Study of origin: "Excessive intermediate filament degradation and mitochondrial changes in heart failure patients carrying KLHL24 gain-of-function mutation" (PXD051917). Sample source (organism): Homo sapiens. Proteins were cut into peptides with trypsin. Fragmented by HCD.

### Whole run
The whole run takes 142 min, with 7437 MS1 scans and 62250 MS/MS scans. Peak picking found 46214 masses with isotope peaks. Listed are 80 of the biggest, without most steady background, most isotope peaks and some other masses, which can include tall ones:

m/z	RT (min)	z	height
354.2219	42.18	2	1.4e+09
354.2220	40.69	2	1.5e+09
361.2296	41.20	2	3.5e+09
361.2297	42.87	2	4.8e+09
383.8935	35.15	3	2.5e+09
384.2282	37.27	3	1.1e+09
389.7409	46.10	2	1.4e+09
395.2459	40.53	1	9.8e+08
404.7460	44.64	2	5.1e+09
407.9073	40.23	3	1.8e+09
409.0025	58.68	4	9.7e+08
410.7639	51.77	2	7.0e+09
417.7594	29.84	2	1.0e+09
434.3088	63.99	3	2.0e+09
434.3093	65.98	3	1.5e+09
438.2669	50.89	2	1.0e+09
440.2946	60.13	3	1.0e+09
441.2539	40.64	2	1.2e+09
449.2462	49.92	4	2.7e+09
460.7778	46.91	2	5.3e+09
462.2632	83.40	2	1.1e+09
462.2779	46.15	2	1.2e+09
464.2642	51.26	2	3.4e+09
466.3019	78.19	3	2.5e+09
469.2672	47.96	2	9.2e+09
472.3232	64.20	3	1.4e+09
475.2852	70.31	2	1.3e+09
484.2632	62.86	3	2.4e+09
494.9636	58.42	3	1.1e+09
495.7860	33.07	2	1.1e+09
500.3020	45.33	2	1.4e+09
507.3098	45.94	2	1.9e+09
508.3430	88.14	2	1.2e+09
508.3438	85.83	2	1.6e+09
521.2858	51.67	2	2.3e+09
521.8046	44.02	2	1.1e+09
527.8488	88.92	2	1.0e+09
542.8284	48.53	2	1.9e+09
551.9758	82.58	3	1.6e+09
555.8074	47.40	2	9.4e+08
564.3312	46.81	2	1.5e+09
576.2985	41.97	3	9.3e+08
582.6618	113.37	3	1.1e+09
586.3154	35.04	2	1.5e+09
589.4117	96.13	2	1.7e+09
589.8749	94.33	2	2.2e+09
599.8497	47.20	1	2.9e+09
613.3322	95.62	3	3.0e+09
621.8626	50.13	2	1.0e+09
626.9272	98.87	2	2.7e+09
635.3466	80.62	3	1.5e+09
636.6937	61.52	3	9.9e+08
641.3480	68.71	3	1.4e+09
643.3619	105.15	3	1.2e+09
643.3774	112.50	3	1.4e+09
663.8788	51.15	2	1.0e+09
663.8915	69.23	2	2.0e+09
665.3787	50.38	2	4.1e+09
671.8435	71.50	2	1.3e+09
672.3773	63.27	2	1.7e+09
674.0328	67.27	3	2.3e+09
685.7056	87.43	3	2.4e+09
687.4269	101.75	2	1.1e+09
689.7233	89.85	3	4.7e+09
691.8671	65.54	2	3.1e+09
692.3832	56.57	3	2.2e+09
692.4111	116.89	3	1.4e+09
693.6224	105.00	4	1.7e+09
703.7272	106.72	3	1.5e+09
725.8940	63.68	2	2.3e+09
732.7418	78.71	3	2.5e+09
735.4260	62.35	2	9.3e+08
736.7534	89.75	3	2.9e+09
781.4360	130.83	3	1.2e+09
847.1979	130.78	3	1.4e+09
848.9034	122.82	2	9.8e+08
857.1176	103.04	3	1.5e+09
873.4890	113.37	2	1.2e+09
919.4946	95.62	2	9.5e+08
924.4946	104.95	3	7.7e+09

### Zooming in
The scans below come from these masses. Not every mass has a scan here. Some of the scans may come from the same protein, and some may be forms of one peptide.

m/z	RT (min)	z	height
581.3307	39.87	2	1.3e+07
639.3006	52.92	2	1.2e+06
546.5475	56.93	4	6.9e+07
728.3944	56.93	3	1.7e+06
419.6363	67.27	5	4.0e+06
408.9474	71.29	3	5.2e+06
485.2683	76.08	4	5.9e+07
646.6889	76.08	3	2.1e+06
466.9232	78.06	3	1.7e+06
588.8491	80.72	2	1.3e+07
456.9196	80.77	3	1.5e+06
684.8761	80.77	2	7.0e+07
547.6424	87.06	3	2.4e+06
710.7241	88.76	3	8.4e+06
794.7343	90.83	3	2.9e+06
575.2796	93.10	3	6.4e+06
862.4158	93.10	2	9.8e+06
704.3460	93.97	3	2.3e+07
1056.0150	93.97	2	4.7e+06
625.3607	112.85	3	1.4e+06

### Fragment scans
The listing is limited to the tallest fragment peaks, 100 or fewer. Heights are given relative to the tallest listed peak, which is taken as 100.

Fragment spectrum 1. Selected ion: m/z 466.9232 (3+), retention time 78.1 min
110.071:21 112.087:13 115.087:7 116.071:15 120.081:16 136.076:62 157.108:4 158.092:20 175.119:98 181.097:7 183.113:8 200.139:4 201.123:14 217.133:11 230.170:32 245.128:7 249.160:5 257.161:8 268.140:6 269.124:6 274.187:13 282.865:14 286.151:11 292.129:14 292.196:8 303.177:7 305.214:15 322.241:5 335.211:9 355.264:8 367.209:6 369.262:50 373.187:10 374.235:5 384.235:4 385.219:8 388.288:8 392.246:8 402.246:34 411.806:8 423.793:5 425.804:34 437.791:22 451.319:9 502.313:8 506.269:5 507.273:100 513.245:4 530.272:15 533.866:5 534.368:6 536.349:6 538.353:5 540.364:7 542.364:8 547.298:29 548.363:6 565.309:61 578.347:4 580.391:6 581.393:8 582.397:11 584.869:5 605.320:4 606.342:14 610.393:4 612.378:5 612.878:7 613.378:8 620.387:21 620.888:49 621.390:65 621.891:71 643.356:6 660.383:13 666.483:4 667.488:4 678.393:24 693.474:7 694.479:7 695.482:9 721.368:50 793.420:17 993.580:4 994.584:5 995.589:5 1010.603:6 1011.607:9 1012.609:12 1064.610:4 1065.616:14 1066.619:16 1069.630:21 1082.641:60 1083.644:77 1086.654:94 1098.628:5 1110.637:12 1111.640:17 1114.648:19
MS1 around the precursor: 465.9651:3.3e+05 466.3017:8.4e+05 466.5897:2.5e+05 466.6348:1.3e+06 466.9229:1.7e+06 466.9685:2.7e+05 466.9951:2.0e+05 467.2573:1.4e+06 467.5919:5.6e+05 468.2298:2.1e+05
Best hit: [TMTpro]-SDVDLYQVR
Reliability: 99%
Fragment annotation: 112.09 R-NH3 immonium; 136.08 Y immonium; 157.11 y1-H2O; 158.09 y1-NH3; 175.12 y1; 257.16 y2-NH3; 274.19 y2; 305.21 cleaved tag; 384.24 y3-H2O; 385.22 y3-NH3; 392.25 b1; 402.25 y3; 507.27 b2; 547.30 y4-H2O; 565.31 y4; 578.35 a3; 606.34 b3; 678.39 y5; 721.37 b4; 793.42 y6

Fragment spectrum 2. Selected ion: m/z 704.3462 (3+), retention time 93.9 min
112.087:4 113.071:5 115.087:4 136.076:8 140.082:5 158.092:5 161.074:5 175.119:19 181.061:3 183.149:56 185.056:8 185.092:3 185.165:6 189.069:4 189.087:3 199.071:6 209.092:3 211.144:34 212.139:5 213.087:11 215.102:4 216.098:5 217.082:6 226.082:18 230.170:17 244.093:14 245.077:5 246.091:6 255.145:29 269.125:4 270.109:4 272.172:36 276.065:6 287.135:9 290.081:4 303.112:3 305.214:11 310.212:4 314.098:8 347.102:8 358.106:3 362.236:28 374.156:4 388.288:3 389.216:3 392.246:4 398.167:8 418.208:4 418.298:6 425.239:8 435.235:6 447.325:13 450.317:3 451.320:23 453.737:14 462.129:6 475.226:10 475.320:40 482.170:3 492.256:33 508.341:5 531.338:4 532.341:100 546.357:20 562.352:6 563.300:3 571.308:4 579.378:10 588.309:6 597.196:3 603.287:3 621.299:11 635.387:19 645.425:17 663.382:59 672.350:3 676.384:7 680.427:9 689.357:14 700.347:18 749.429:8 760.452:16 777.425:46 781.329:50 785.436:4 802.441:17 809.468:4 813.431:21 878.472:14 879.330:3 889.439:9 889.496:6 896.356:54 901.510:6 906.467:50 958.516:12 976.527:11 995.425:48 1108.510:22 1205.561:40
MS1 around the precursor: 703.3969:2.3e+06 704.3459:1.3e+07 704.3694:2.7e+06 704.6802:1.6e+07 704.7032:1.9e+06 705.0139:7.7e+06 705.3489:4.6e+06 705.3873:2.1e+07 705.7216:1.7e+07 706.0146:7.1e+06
Best hit: [TMTpro]-GIGMNEPLVDC[Carbamidomethyl]EGYPR
Reliability: 99%
Fragment annotation: 112.09 R-NH3 immonium; 136.08 Y immonium; 158.09 y1-NH3; 161.07 int. GM-CO; 175.12 y1; 183.15 int. PL-CO; 189.07 int. GM; 211.14 int. PL; 215.10 int. VD; 216.10 int. NE-CO; 226.08 int. NE-H2O; 244.09 int. NE; 246.09 int. MN; 255.15 y2-NH3; 272.17 y2; 276.07 int. DC[Carbamidomethyl]; 290.08 int. C[Carbamidomethyl]E; 303.11 int. GMN; 305.21 cleaved tag; 310.21 int. PLV; 347.10 int. C[Carbamidomethyl]EG; 362.24 b1; 418.21 y3-NH3; 425.24 int. PLVD; 435.24 y3; 447.33 a2; 462.13 int. DC[Carbamidomethyl]EG; 475.23 y4-NH3; 475.32 b2; 492.26 y4; 532.34 b3; 603.29 y10^2+; 621.30 y5; 635.39 a4; 663.38 b4; 749.43 a5; 777.43 b5; 781.33 y6; 878.47 a6; 879.33 y7-NH3; 889.44 b6-NH3; 896.36 y7; 906.47 b6; 995.43 y8; 1108.51 y9; 1205.56 y10

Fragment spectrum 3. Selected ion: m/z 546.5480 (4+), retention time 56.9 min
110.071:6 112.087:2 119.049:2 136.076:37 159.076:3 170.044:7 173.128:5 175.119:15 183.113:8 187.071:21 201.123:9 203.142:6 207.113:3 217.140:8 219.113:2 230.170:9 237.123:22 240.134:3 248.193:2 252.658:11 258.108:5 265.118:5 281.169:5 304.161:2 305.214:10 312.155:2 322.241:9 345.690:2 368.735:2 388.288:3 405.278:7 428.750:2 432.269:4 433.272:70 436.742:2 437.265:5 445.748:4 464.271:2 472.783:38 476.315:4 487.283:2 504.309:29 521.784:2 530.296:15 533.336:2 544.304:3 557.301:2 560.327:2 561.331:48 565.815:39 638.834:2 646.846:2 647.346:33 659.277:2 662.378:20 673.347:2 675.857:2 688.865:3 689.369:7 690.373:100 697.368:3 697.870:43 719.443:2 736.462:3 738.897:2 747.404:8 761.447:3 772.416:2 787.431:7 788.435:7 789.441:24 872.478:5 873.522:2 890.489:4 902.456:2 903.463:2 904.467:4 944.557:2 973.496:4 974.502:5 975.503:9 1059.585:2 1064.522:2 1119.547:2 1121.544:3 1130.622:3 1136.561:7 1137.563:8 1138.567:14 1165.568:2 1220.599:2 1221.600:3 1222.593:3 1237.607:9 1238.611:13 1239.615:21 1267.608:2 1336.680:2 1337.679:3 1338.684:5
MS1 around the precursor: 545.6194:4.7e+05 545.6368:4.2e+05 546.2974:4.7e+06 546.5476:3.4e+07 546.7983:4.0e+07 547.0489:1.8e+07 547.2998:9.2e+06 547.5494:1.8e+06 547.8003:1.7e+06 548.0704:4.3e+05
Best hit: [TMTpro]-QAGEVTYADAHK[TMTpro]ER
Reliability: 99%
Fragment annotation: 110.07 H immonium; 112.09 R-NH3 immonium; 136.08 Y immonium; 159.08 int. GE-CO; 173.13 int. VT-CO; 175.12 y1; 183.11 int. VT-H2O; 187.07 int. GE; 201.12 int. VT; 237.12 int. TY-CO; 258.11 int. AGE; 265.12 int. TY; 304.16 y2; 305.21 cleaved tag; 368.74 y3^2+; 405.28 a1; 428.75 y4-NH3^2+; 433.27 b1; 437.27 y4^2+; 464.27 y5-NH3^2+; 472.78 y5^2+; 476.32 a2; 487.28 b2-NH3; 504.31 b2; 521.78 y6-NH3^2+; 530.30 y6^2+; 533.34 a3; 544.30 b3-NH3; 557.30 y7-NH3^2+; 561.33 b3; 565.82 y7^2+; 638.83 y8-NH3^2+; 647.35 y8^2+; 662.38 a4; 673.35 b4-NH3; 688.87 y9-H2O^2+; 690.37 b4; 697.87 y9^2+; 736.46 y3; 738.90 y10-NH3^2+; 747.40 y10^2+; 761.45 a5; 772.42 b5-NH3; 789.44 b5; 872.48 b6-H2O; 873.52 y4; 890.49 b6; 944.56 y5; 1059.59 y6; 1130.62 y7; 1221.60 b9-H2O; 1222.59 b9-NH3; 1239.62 b9

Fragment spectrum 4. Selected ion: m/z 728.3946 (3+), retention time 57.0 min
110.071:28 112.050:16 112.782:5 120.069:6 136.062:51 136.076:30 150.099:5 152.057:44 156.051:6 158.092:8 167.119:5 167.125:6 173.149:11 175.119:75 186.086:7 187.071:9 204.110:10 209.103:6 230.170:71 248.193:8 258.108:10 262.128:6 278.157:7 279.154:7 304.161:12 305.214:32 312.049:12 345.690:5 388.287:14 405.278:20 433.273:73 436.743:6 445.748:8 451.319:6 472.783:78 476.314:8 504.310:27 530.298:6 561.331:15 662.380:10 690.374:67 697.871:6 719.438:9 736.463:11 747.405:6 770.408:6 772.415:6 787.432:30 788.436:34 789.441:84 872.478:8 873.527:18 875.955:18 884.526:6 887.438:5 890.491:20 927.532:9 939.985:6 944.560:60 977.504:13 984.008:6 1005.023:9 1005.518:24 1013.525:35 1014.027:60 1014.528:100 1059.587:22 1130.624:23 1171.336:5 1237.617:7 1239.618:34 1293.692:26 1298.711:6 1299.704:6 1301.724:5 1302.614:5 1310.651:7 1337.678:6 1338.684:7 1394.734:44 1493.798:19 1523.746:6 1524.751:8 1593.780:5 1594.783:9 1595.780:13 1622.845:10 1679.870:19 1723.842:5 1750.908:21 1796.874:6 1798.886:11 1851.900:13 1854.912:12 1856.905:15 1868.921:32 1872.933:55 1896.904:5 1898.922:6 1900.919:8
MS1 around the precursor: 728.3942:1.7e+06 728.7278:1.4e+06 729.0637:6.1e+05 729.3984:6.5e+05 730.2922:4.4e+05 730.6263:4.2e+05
Same neutral mass as scan 3, in a different charge state and at about the same time. The peaks in common include that scan's y4, y5, y5^2+, y6, y6^2+, y7, y9^2+ and y10^2+.
Best hit: [TMTpro]-QAGEVTYADAHK[TMTpro]ER
Reliability: 99%
Fragment annotation: 110.07 H immonium; 136.08 Y immonium; 158.09 y1-NH3; 175.12 y1; 187.07 int. GE; 209.10 int. AH; 258.11 int. AGE; 304.16 y2; 305.21 cleaved tag; 405.28 a1; 433.27 b1; 472.78 y5^2+; 476.31 a2; 504.31 b2; 530.30 y6^2+; 561.33 b3; 662.38 a4; 690.37 b4; 697.87 y9^2+; 719.44 y3-NH3; 736.46 y3; 747.41 y10^2+; 772.42 b5-NH3; 789.44 b5; 872.48 b6-H2O; 873.53 y4; 875.96 y13^2+; 890.49 b6; 927.53 y5-NH3; 944.56 y5; 1005.02 b13^2+; 1059.59 y6; 1130.62 y7; 1239.62 b9; 1293.69 y8; 1310.65 b10; 1394.73 y9; 1493.80 y10; 1622.85 y11; 1679.87 y12; 1750.91 y13

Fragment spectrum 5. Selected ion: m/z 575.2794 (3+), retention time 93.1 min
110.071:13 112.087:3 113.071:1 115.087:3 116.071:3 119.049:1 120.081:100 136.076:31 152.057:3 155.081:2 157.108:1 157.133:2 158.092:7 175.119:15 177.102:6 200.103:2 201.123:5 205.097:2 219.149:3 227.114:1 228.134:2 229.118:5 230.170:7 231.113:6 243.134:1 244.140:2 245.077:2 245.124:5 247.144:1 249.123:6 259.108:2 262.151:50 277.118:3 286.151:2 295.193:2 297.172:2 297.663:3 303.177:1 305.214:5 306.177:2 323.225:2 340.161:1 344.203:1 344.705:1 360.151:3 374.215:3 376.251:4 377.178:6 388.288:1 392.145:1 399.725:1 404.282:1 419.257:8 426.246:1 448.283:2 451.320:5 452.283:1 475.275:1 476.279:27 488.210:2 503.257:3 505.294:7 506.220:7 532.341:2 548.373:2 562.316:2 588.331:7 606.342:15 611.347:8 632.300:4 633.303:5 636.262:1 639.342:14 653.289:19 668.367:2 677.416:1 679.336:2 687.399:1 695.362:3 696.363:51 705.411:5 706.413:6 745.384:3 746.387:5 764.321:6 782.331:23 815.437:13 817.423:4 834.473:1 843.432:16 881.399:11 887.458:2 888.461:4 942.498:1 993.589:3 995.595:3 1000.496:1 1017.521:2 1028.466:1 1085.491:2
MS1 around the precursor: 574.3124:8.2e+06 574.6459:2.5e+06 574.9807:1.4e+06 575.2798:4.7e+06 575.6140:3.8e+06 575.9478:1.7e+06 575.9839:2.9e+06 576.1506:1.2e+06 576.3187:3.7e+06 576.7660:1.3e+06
Best hit: [TMTpro]-NGYGFVEFEDSR
Reliability: 99%
Fragment annotation: 112.09 R-NH3 immonium; 120.08 F immonium; 136.08 Y immonium; 157.11 y1-H2O; 158.09 y1-NH3; 175.12 y1; 177.10 int. GF-CO; 201.12 int. VE-CO; 205.10 int. GF; 219.15 int. FV-CO; 229.12 int. VE; 244.14 y2-H2O; 245.08 int. ED; 245.12 y2-NH3; 247.14 int. FV; 249.12 int. EF-CO; 259.11 int. EF-H2O; 262.15 y2; 277.12 int. EF; 305.21 cleaved tag; 360.15 y3-NH3; 377.18 y3; 392.15 int. FED; 419.26 b1; 448.28 a2; 476.28 b2; 488.21 y4-H2O; 506.22 y4; 611.35 a3; 636.26 y5-NH3; 639.34 b3; 653.29 y5; 668.37 a4; 679.34 b4-NH3; 696.36 b4; 764.32 y6-H2O; 782.33 y6; 815.44 a5; 843.43 b5; 881.40 y7; 942.50 b6; 1028.47 y8; 1085.49 y9
Apparently also in the isolation window: [TMTpro]-AETVQAALEEAQR, 3+, precursor 573.98. Ions: 303.18 y2; 374.22 y3; 503.26 y4; 505.29 b2; 606.34 b3; 632.30 y5; 705.41 b4; 745.38 y6; 887.46 y8

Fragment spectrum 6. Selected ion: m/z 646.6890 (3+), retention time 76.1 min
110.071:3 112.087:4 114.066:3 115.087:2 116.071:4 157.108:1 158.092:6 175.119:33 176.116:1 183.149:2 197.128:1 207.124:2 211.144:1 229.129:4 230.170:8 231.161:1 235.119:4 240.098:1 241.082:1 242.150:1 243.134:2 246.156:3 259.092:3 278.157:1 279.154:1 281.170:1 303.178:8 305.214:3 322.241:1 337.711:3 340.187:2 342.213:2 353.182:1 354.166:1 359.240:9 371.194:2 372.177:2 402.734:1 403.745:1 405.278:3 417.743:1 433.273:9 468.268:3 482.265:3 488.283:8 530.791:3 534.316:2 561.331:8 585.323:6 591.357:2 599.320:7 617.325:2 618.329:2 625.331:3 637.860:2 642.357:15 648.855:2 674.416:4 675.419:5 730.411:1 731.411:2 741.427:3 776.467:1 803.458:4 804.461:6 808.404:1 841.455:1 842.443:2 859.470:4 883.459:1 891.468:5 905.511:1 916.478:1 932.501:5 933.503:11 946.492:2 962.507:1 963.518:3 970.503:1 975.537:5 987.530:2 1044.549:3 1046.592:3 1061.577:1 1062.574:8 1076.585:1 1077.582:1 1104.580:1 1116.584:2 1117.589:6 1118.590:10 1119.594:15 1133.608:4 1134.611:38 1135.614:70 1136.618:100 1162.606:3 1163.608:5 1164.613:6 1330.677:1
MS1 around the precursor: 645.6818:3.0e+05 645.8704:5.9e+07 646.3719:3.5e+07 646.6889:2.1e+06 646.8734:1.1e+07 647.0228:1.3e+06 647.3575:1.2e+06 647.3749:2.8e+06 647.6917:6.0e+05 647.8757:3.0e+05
Best hit: [TMTpro]-RFPEEPHVPLEQR
Reliability: 99%
Fragment annotation: 110.07 H immonium; 112.09 R-NH3 immonium; 157.11 y1-H2O; 158.09 y1-NH3; 175.12 y1; 231.16 b1^2+; 303.18 y2; 305.21 cleaved tag; 417.74 b4^2+; 482.27 b5^2+; 530.79 b6^2+; 591.36 b2-NH3; 599.32 b7^2+; 625.33 y5-NH3; 642.36 y5; 648.86 b8^2+; 741.43 y6; 946.49 b5-NH3; 963.52 b5; 975.54 y8; 1104.58 y9; 1330.68 y11

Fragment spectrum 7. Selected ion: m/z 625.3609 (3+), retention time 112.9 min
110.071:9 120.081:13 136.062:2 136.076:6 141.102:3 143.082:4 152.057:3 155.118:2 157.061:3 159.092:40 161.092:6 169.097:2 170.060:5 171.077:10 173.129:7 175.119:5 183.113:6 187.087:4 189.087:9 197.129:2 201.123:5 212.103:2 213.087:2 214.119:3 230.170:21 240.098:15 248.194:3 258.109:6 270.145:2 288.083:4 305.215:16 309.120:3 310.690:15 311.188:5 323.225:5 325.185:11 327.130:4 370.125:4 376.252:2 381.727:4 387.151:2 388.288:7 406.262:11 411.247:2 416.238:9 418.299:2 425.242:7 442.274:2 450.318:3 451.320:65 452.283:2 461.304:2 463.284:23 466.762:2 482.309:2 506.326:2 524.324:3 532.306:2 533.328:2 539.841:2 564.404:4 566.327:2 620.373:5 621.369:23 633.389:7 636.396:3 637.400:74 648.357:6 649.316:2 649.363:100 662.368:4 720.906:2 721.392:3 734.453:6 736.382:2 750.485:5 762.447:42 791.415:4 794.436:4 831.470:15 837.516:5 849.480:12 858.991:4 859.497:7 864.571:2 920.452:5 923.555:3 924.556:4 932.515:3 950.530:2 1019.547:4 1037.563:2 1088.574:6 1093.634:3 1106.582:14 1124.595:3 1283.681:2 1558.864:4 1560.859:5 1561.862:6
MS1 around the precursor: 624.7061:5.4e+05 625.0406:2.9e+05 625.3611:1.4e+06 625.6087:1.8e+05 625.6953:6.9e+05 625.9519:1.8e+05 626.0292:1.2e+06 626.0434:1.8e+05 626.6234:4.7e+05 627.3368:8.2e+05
Best hit: [TMTpro]-TGWISTSSIWK[TMTpro]
Reliability: 99%
Fragment annotation: 159.09 W immonium; 161.09 int. ST-CO; 171.08 int. ST-H2O; 173.13 int. IS-CO; 183.11 int. IS-H2O; 189.09 int. ST; 201.12 int. IS; 305.22 cleaved tag; 310.69 y2-NH3^2+; 406.26 b1; 451.32 y1; 463.28 b2; 620.37 y2-NH3; 621.37 a3; 637.40 y2; 649.36 b3; 734.45 a4; 750.49 y3; 762.45 b4; 831.47 b5-H2O; 837.52 y4; 849.48 b5; 924.56 y5; 932.52 b6-H2O; 950.53 b6; 1019.55 b7-H2O; 1037.56 b7; 1106.58 b8-H2O; 1124.60 b8

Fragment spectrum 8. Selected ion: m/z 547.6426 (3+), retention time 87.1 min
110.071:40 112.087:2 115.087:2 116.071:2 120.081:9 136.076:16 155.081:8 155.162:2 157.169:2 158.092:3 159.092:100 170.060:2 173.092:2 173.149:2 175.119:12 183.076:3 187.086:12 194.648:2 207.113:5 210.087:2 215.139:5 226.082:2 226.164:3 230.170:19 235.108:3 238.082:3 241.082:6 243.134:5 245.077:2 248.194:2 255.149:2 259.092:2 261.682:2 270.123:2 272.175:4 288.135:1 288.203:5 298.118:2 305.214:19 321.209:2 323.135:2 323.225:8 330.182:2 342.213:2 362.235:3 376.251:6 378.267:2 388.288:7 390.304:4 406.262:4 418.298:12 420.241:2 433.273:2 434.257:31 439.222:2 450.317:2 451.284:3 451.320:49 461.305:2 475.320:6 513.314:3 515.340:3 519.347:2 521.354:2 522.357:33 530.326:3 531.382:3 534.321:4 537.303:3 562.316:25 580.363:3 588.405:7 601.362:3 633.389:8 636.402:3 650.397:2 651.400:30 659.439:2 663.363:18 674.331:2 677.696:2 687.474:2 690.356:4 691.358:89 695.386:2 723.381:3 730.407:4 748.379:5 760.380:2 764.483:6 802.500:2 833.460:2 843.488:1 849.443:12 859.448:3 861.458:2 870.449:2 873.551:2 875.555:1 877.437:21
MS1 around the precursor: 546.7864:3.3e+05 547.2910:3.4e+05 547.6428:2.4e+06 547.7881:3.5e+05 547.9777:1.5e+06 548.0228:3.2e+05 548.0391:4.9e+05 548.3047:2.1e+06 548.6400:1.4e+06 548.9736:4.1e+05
Best hit: [TMTpro]-EQEWIEAK[TMTpro]
Reliability: 99%
Fragment annotation: 159.09 W immonium; 215.14 int. IE-CO; 226.16 y1^2+; 243.13 int. IE; 261.68 y2^2+; 305.21 cleaved tag; 406.26 a1; 434.26 b1; 451.32 y1; 522.36 y2; 534.32 a2; 562.32 b2; 633.39 y3-H2O; 651.40 y3; 663.36 a3; 674.33 b3-NH3; 691.36 b3; 764.48 y4; 849.44 a4; 877.44 b4

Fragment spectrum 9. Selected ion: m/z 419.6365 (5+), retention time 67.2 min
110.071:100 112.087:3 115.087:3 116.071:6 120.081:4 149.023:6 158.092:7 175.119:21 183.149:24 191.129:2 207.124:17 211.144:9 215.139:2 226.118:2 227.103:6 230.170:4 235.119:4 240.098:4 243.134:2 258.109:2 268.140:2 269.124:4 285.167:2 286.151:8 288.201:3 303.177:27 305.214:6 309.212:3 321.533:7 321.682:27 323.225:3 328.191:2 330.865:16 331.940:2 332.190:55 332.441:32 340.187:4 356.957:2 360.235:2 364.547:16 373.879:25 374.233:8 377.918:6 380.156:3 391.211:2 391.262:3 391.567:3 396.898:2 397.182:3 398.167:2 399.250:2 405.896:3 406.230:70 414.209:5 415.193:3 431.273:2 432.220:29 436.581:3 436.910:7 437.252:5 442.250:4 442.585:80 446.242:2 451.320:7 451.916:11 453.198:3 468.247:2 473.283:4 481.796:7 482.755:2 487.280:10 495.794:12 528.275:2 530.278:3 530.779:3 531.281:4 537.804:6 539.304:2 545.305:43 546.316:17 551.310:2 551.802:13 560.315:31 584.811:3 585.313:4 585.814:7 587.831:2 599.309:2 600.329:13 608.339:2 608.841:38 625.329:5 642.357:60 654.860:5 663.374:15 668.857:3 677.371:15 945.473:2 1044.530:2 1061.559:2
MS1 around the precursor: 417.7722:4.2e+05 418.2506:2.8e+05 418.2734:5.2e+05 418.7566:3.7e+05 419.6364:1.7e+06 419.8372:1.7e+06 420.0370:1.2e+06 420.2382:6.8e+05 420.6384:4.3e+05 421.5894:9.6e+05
Compared with scan 6, the neutral mass is about 156.10 Da heavier. Shared peaks include scan 6's y1, y2 and y5. Shifted by that mass, divided by the ion's charge: scan 6's b1^2+ to 309.21 (b2^2+ here), b4^2+ to 495.79 (b5^2+ here), b5^2+ to 560.32 (b6^2+ here), b6^2+ to 608.84 (b7^2+ here), b7^2+ to 677.37 (b8^2+ here).
Best hit: [TMTpro]-RRFPEEPHVPLEQR
Reliability: 99%
Fragment annotation: 110.07 H immonium; 112.09 R-NH3 immonium; 120.08 F immonium; 158.09 y1-NH3; 175.12 y1; 183.15 int. PL-CO; 207.12 int. PH-CO; 211.14 int. PL; 215.14 int. LE-CO; 227.10 int. PE; 235.12 int. PH; 240.10 int. EQ-H2O; 243.13 int. LE; 258.11 int. EQ; 285.17 y2-H2O; 286.15 y2-NH3; 303.18 y2; 305.21 cleaved tag; 309.21 b2^2+; 321.68 y5^2+; 330.87 b5^3+; 340.19 int. PLE; 373.88 b6^3+; 374.23 b3-NH3^2+; 406.23 b7^3+; 414.21 y3-H2O; 415.19 y3-NH3; 431.27 b4^2+; 432.22 y3; 451.92 b8^3+; 453.20 int. PEEP; 468.25 int. PLEQ; 487.28 b5-NH3^2+; 495.79 b5^2+; 528.28 y4-NH3; 545.31 y4; 551.31 b6-H2O^2+; 551.80 b6-NH3^2+; 560.32 b6^2+; 600.33 b7-NH3^2+; 608.84 b7^2+; 625.33 y5-NH3; 642.36 y5; 668.86 b8-NH3^2+; 677.37 b8^2+

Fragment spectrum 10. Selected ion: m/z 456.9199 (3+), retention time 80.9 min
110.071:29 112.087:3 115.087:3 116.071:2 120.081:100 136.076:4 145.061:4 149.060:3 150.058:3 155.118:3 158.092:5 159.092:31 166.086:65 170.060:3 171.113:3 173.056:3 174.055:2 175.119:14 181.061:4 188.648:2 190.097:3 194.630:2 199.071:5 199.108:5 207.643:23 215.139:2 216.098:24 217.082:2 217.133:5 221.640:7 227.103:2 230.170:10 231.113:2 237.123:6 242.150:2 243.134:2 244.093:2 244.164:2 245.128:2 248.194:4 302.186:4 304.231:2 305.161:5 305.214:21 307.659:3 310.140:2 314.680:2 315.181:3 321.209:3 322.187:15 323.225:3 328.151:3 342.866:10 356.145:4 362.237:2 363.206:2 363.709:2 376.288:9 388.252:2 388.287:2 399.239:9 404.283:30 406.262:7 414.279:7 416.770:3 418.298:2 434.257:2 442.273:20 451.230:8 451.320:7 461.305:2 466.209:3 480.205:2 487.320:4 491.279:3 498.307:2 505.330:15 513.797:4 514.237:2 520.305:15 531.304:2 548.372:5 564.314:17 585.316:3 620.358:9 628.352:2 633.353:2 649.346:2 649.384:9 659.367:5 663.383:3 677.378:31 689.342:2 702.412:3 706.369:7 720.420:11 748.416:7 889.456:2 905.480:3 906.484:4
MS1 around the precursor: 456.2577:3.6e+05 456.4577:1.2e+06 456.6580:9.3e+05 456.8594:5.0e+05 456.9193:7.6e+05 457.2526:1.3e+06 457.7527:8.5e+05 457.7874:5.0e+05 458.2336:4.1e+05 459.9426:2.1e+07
Best hit: [TMTpro]-TNEGVIEFR
Reliability: 99%
Fragment annotation: 112.09 R-NH3 immonium; 120.08 F immonium; 158.09 y1-NH3; 175.12 y1; 305.16 y2-NH3; 305.21 cleaved tag; 322.19 y2; 406.26 b1; 451.23 y3; 520.31 b2; 564.31 y4; 649.35 b3; 663.38 y5; 689.34 b4-NH3; 706.37 b4

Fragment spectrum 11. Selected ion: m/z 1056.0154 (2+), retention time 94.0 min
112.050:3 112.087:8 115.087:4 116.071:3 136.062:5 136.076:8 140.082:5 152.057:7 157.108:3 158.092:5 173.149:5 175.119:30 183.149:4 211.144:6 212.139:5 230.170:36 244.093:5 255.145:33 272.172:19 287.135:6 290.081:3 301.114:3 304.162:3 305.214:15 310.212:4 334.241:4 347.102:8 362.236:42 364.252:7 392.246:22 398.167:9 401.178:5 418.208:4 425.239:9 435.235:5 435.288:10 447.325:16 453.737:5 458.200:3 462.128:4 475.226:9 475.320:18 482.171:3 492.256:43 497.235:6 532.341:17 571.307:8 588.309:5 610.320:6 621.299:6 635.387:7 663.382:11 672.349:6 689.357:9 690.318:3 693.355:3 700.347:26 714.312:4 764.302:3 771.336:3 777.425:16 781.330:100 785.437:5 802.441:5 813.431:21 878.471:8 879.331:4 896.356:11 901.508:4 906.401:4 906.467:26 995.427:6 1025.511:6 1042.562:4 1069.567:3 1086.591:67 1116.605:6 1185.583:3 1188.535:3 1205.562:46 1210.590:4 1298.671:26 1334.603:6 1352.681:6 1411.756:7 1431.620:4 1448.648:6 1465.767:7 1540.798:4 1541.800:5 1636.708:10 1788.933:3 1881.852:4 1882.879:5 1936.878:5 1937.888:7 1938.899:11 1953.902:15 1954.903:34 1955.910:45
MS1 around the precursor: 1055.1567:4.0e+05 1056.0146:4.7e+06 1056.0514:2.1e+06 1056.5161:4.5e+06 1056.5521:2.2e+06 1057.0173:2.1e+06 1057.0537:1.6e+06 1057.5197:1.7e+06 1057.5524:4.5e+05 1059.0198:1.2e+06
Same neutral mass as scan 2, at another charge and at about the same time. Shared peaks include scan 2's y2, y3, y4, y5, y6, y7, y8 and y10.
Best hit: [TMTpro]-GIGMNEPLVDC[Carbamidomethyl]EGYPR
Reliability: 99%
Fragment annotation: 112.09 R-NH3 immonium; 136.08 Y immonium; 157.11 y1-H2O; 158.09 y1-NH3; 175.12 y1; 183.15 int. PL-CO; 211.14 int. PL; 244.09 int. NE; 255.15 y2-NH3; 272.17 y2; 290.08 int. C[Carbamidomethyl]E; 305.21 cleaved tag; 310.21 int. PLV; 334.24 a1; 347.10 int. C[Carbamidomethyl]EG; 362.24 b1; 418.21 y3-NH3; 425.24 int. PLVD; 435.24 y3; 447.33 a2; 462.13 int. DC[Carbamidomethyl]EG; 475.23 y4-NH3; 475.32 b2; 492.26 y4; 532.34 b3; 621.30 y5; 635.39 a4; 663.38 b4; 714.31 int. PLVDC[Carbamidomethyl]E; 764.30 y6-NH3; 777.43 b5; 781.33 y6; 878.47 a6; 879.33 y7-NH3; 896.36 y7; 906.47 b6; 995.43 y8; 1116.61 b8; 1188.54 y10-NH3; 1205.56 y10; 1334.60 y11; 1431.62 y12-NH3; 1448.65 y12; 1636.71 y14

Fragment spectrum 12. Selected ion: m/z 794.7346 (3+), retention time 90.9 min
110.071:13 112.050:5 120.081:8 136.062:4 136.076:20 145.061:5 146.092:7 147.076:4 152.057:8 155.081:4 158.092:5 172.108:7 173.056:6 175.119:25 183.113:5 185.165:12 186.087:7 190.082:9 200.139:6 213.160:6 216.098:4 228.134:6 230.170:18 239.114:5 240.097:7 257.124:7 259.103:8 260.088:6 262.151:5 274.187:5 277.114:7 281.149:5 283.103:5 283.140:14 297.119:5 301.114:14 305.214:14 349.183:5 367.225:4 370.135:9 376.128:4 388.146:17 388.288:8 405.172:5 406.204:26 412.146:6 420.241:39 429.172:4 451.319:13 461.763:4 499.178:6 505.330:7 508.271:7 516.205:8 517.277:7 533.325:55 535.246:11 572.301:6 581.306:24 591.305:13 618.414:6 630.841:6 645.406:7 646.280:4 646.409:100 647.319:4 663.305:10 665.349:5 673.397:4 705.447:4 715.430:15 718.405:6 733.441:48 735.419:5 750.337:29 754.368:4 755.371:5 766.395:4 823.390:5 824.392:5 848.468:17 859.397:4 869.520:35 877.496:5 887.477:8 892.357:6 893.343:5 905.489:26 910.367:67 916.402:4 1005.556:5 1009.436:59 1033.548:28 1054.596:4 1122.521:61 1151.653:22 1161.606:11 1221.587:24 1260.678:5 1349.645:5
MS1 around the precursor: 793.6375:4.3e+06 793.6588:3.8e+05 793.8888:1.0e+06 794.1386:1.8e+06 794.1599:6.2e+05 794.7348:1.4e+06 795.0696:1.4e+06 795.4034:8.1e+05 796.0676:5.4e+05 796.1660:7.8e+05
Best hit: [TMTpro]-DILSN[Deamidated]GQQVLVC[Carbamidomethyl]SQEGSSR
Reliability: 99%
Fragment annotation: 145.06 int. GS; 158.09 y1-NH3; 173.06 int. N[Deamidated]G; 175.12 y1; 185.17 int. VL-CO; 186.09 int. GQ; 200.14 int. QV-CO; 213.16 int. VL; 216.10 int. SQ; 228.13 int. QV; 257.12 int. QQ; 260.09 int. SN[Deamidated]G; 262.15 y2; 301.11 int. N[Deamidated]GQ; 305.21 cleaved tag; 349.18 y3; 376.13 int. C[Carbamidomethyl]SQ; 388.15 int. SN[Deamidated]GQ; 406.20 y4; 420.24 b1; 429.17 int. N[Deamidated]GQQ; 505.33 a2; 533.33 b2; 535.25 y5; 618.41 a3; 646.28 y6-NH3; 646.41 b3; 663.31 y6; 705.45 a4; 715.43 b4-H2O; 733.44 b4; 750.34 y7; 848.47 b5; 877.50 a6; 887.48 b6-H2O; 892.36 y8-H2O; 893.34 y8-NH3; 905.49 b6; 910.37 y8; 1005.56 a7; 1009.44 y9; 1033.55 b7; 1122.52 y10; 1161.61 b8; 1221.59 y11; 1260.68 b9; 1349.65 y12

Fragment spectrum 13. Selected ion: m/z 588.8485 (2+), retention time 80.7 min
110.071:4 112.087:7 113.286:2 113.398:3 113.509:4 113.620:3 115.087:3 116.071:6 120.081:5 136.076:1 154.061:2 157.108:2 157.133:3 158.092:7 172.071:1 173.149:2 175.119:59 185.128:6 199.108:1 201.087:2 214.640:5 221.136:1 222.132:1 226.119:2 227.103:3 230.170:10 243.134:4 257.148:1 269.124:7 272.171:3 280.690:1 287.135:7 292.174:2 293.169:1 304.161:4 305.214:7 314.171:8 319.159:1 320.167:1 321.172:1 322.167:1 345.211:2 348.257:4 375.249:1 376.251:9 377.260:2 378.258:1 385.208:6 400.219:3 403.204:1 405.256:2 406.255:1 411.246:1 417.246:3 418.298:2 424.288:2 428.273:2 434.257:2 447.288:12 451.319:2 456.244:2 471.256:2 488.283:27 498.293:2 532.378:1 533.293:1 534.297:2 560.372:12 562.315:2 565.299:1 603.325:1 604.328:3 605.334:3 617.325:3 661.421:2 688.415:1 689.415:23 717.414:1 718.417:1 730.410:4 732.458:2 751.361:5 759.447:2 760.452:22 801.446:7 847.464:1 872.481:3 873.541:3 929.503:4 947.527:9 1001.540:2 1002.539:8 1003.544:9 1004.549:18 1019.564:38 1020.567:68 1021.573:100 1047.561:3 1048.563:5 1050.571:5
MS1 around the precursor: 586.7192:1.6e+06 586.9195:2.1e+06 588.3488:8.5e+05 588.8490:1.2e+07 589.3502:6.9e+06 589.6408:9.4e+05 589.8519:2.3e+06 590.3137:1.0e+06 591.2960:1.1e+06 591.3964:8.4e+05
Best hit: [TMTpro]-AALEAIER
Reliability: 99%
Fragment annotation: 112.09 R-NH3 immonium; 157.11 y1-H2O; 158.09 y1-NH3; 175.12 y1; 287.14 y2-NH3; 304.16 y2; 305.21 cleaved tag; 314.17 int. ALE; 348.26 a1; 376.25 b1; 385.21 int. ALEA; 400.22 y3-NH3; 417.25 y3; 447.29 b2; 471.26 y4-NH3; 488.28 y4; 532.38 a3; 560.37 b3; 617.33 y5; 661.42 a4; 689.42 b4; 730.41 y6; 732.46 a5; 760.45 b5; 801.45 y7; 873.54 b6

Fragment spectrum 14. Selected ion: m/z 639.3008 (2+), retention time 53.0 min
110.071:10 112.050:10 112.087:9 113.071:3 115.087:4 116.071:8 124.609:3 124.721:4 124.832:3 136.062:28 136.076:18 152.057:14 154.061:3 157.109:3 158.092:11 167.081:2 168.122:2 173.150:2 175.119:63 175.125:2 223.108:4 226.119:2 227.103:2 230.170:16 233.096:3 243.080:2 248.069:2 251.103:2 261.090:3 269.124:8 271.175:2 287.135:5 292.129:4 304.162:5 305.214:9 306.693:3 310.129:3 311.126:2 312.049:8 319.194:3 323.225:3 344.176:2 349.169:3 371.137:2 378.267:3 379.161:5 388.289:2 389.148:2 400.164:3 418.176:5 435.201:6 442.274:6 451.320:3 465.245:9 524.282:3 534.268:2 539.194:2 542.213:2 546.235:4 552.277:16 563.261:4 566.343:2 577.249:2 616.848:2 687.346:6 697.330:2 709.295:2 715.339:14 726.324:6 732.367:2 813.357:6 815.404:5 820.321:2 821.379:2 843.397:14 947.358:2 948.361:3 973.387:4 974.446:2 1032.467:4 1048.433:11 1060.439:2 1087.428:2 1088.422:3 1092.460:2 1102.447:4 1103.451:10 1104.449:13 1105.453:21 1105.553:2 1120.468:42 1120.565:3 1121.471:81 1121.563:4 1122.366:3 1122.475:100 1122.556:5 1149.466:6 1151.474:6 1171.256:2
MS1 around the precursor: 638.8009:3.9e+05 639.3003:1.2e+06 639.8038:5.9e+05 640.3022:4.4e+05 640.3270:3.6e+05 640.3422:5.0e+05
Best hit: [TMTpro]-C[Carbamidomethyl]SYQMER
Reliability: 99%
Fragment annotation: 112.09 R-NH3 immonium; 136.08 Y immonium; 157.11 y1-H2O; 158.09 y1-NH3; 175.12 y1; 287.14 y2-NH3; 304.16 y2; 305.21 cleaved tag; 371.14 int. QME-H2O; 379.16 int. SYQ; 389.15 int. QME; 418.18 y3-NH3; 435.20 y3; 465.25 b1; 524.28 a2; 534.27 b2-H2O; 546.24 y4-NH3; 552.28 b2; 563.26 y4; 687.35 a3; 697.33 b3-H2O; 709.30 y5-NH3; 715.34 b3; 726.32 y5; 813.36 y6; 815.40 a4; 843.40 b4; 974.45 b5

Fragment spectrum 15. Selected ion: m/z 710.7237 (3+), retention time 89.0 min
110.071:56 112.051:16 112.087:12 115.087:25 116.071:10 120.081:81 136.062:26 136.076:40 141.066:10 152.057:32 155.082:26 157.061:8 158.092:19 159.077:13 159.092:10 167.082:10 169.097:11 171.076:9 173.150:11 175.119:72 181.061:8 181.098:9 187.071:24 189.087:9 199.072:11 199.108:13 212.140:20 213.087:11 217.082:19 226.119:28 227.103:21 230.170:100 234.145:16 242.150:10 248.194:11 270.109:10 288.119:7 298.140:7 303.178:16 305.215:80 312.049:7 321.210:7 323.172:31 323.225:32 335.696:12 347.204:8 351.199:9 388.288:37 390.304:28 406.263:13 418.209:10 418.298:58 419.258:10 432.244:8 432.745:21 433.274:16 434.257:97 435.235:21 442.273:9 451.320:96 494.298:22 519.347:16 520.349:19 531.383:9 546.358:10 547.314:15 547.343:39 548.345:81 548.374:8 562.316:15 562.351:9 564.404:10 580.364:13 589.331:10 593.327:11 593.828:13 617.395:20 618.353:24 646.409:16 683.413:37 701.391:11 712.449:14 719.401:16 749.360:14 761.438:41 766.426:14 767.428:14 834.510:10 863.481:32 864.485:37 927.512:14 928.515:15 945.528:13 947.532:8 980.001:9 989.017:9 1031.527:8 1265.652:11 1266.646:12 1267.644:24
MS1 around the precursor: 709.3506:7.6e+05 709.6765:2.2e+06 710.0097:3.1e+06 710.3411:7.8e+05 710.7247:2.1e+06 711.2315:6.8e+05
Best hit: [TMTpro]-ILDDPSPPQPGEEK[TMTpro]
Reliability: 99%
Fragment annotation: 305.22 cleaved tag; 390.30 a1; 418.30 b1; 432.24 y5^2+; 451.32 y1; 531.38 b2; 562.35 y2-H2O; 580.36 y2; 593.33 y8^2+; 593.83 y8^2+ iso1; 646.41 b3; 761.44 b4; 766.43 y4; 863.48 y5; 927.51 b6-H2O; 928.52 b6-H2O iso1; 945.53 b6

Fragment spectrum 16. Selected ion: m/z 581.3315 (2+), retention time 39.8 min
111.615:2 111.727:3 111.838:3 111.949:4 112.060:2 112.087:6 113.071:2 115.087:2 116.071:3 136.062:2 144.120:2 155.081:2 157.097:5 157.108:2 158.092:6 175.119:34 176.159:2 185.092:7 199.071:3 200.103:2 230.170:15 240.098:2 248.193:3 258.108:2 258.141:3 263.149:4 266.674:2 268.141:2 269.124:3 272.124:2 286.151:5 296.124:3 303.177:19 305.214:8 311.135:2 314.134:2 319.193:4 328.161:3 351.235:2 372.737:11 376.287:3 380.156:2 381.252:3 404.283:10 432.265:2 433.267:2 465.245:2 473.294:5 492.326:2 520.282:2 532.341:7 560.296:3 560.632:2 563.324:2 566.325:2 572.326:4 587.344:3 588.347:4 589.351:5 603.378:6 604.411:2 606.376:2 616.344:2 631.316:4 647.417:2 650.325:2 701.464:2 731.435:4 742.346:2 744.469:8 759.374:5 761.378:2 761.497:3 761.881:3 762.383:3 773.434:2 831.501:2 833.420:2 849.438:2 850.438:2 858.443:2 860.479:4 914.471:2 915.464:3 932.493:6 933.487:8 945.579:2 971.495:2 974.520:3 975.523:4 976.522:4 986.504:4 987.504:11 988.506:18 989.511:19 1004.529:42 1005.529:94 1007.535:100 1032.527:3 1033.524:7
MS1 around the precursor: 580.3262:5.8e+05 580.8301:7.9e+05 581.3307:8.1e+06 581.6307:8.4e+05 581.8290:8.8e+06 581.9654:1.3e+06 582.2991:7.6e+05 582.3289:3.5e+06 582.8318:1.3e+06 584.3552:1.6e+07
Best hit: [Acetyl]-SSPSPGK[TMTpro]R
Reliability: 90%
Fragment annotation: 112.09 R-NH3 immonium; 157.11 y1-H2O; 158.09 y1-NH3; 175.12 y1; 199.07 b2-H2O; 296.12 b3-H2O; 305.21 cleaved tag; 314.13 b3; 372.74 y4-NH3^2+; 381.25 y4^2+; 473.29 y6^2+; 572.33 parent-H2O^2+; 647.42 y3-NH3; 744.47 y4-NH3; 761.50 y4; 831.50 y5-NH3; 945.58 y6

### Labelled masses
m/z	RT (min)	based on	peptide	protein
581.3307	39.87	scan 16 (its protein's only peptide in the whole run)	[Acetyl]-SSPSPGK[TMTpro]R	UBE2H (rests on one peptide)
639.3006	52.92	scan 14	[TMTpro]-C[Carbamidomethyl]SYQMER	CPT1B
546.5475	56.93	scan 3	[TMTpro]-QAGEVTYADAHK[TMTpro]ER	SRSF6
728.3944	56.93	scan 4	[TMTpro]-QAGEVTYADAHK[TMTpro]ER	SRSF6
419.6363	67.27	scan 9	[TMTpro]-RRFPEEPHVPLEQR	NT5C
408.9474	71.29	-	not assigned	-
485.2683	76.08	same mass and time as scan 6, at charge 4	[TMTpro]-RFPEEPHVPLEQR	NT5C
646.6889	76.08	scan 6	[TMTpro]-RFPEEPHVPLEQR	NT5C
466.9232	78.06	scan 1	[TMTpro]-SDVDLYQVR	PSMD9
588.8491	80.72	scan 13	[TMTpro]-AALEAIER	CPT1B
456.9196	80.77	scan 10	[TMTpro]-TNEGVIEFR	SRSF6
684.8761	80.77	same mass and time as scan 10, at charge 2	[TMTpro]-TNEGVIEFR	SRSF6
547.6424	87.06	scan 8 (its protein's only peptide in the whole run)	[TMTpro]-EQEWIEAK[TMTpro]	P3H3 (rests on one peptide)
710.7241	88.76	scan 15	[TMTpro]-ILDDPSPPQPGEEK[TMTpro]	CPT1B
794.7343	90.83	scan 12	[TMTpro]-DILSN[Deamidated]GQQVLVC[Carbamidomethyl]SQEGSSR	NAXD
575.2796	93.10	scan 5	[TMTpro]-NGYGFVEFEDSR	SRSF6
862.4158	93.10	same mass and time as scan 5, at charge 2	[TMTpro]-NGYGFVEFEDSR	SRSF6
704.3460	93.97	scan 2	[TMTpro]-GIGMNEPLVDC[Carbamidomethyl]EGYPR	PSMD9
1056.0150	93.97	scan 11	[TMTpro]-GIGMNEPLVDC[Carbamidomethyl]EGYPR	PSMD9
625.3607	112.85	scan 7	[TMTpro]-TGWISTSSIWK[TMTpro]	IARS2

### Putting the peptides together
- Scans 1, 2 and 11: 2 peptides of 26S proteasome non-ATPase regulatory subunit 9 (PSMD9, O00233). These scans cover residues 49-73 of its 223 residues.
- Scans 3, 4, 5 and 10: 3 peptides of Serine/arginine-rich splicing factor 6 (SRSF6, Q13247). These scans cover residues 35-46 and 132-154 of its 344 residues.
- Scans 6 and 9: 2 peptides of 5'(3')-deoxyribonucleotidase, cytosolic type (NT5C, Q8TCD5). These scans cover residues 28-41 of its 201 residues.
- Scans 13, 14 and 15: 3 peptides of Carnitine O-palmitoyltransferase 1, muscle isoform (CPT1B, Q92523). These scans cover residues 305-311, 367-380 and 407-414 of its 772 residues.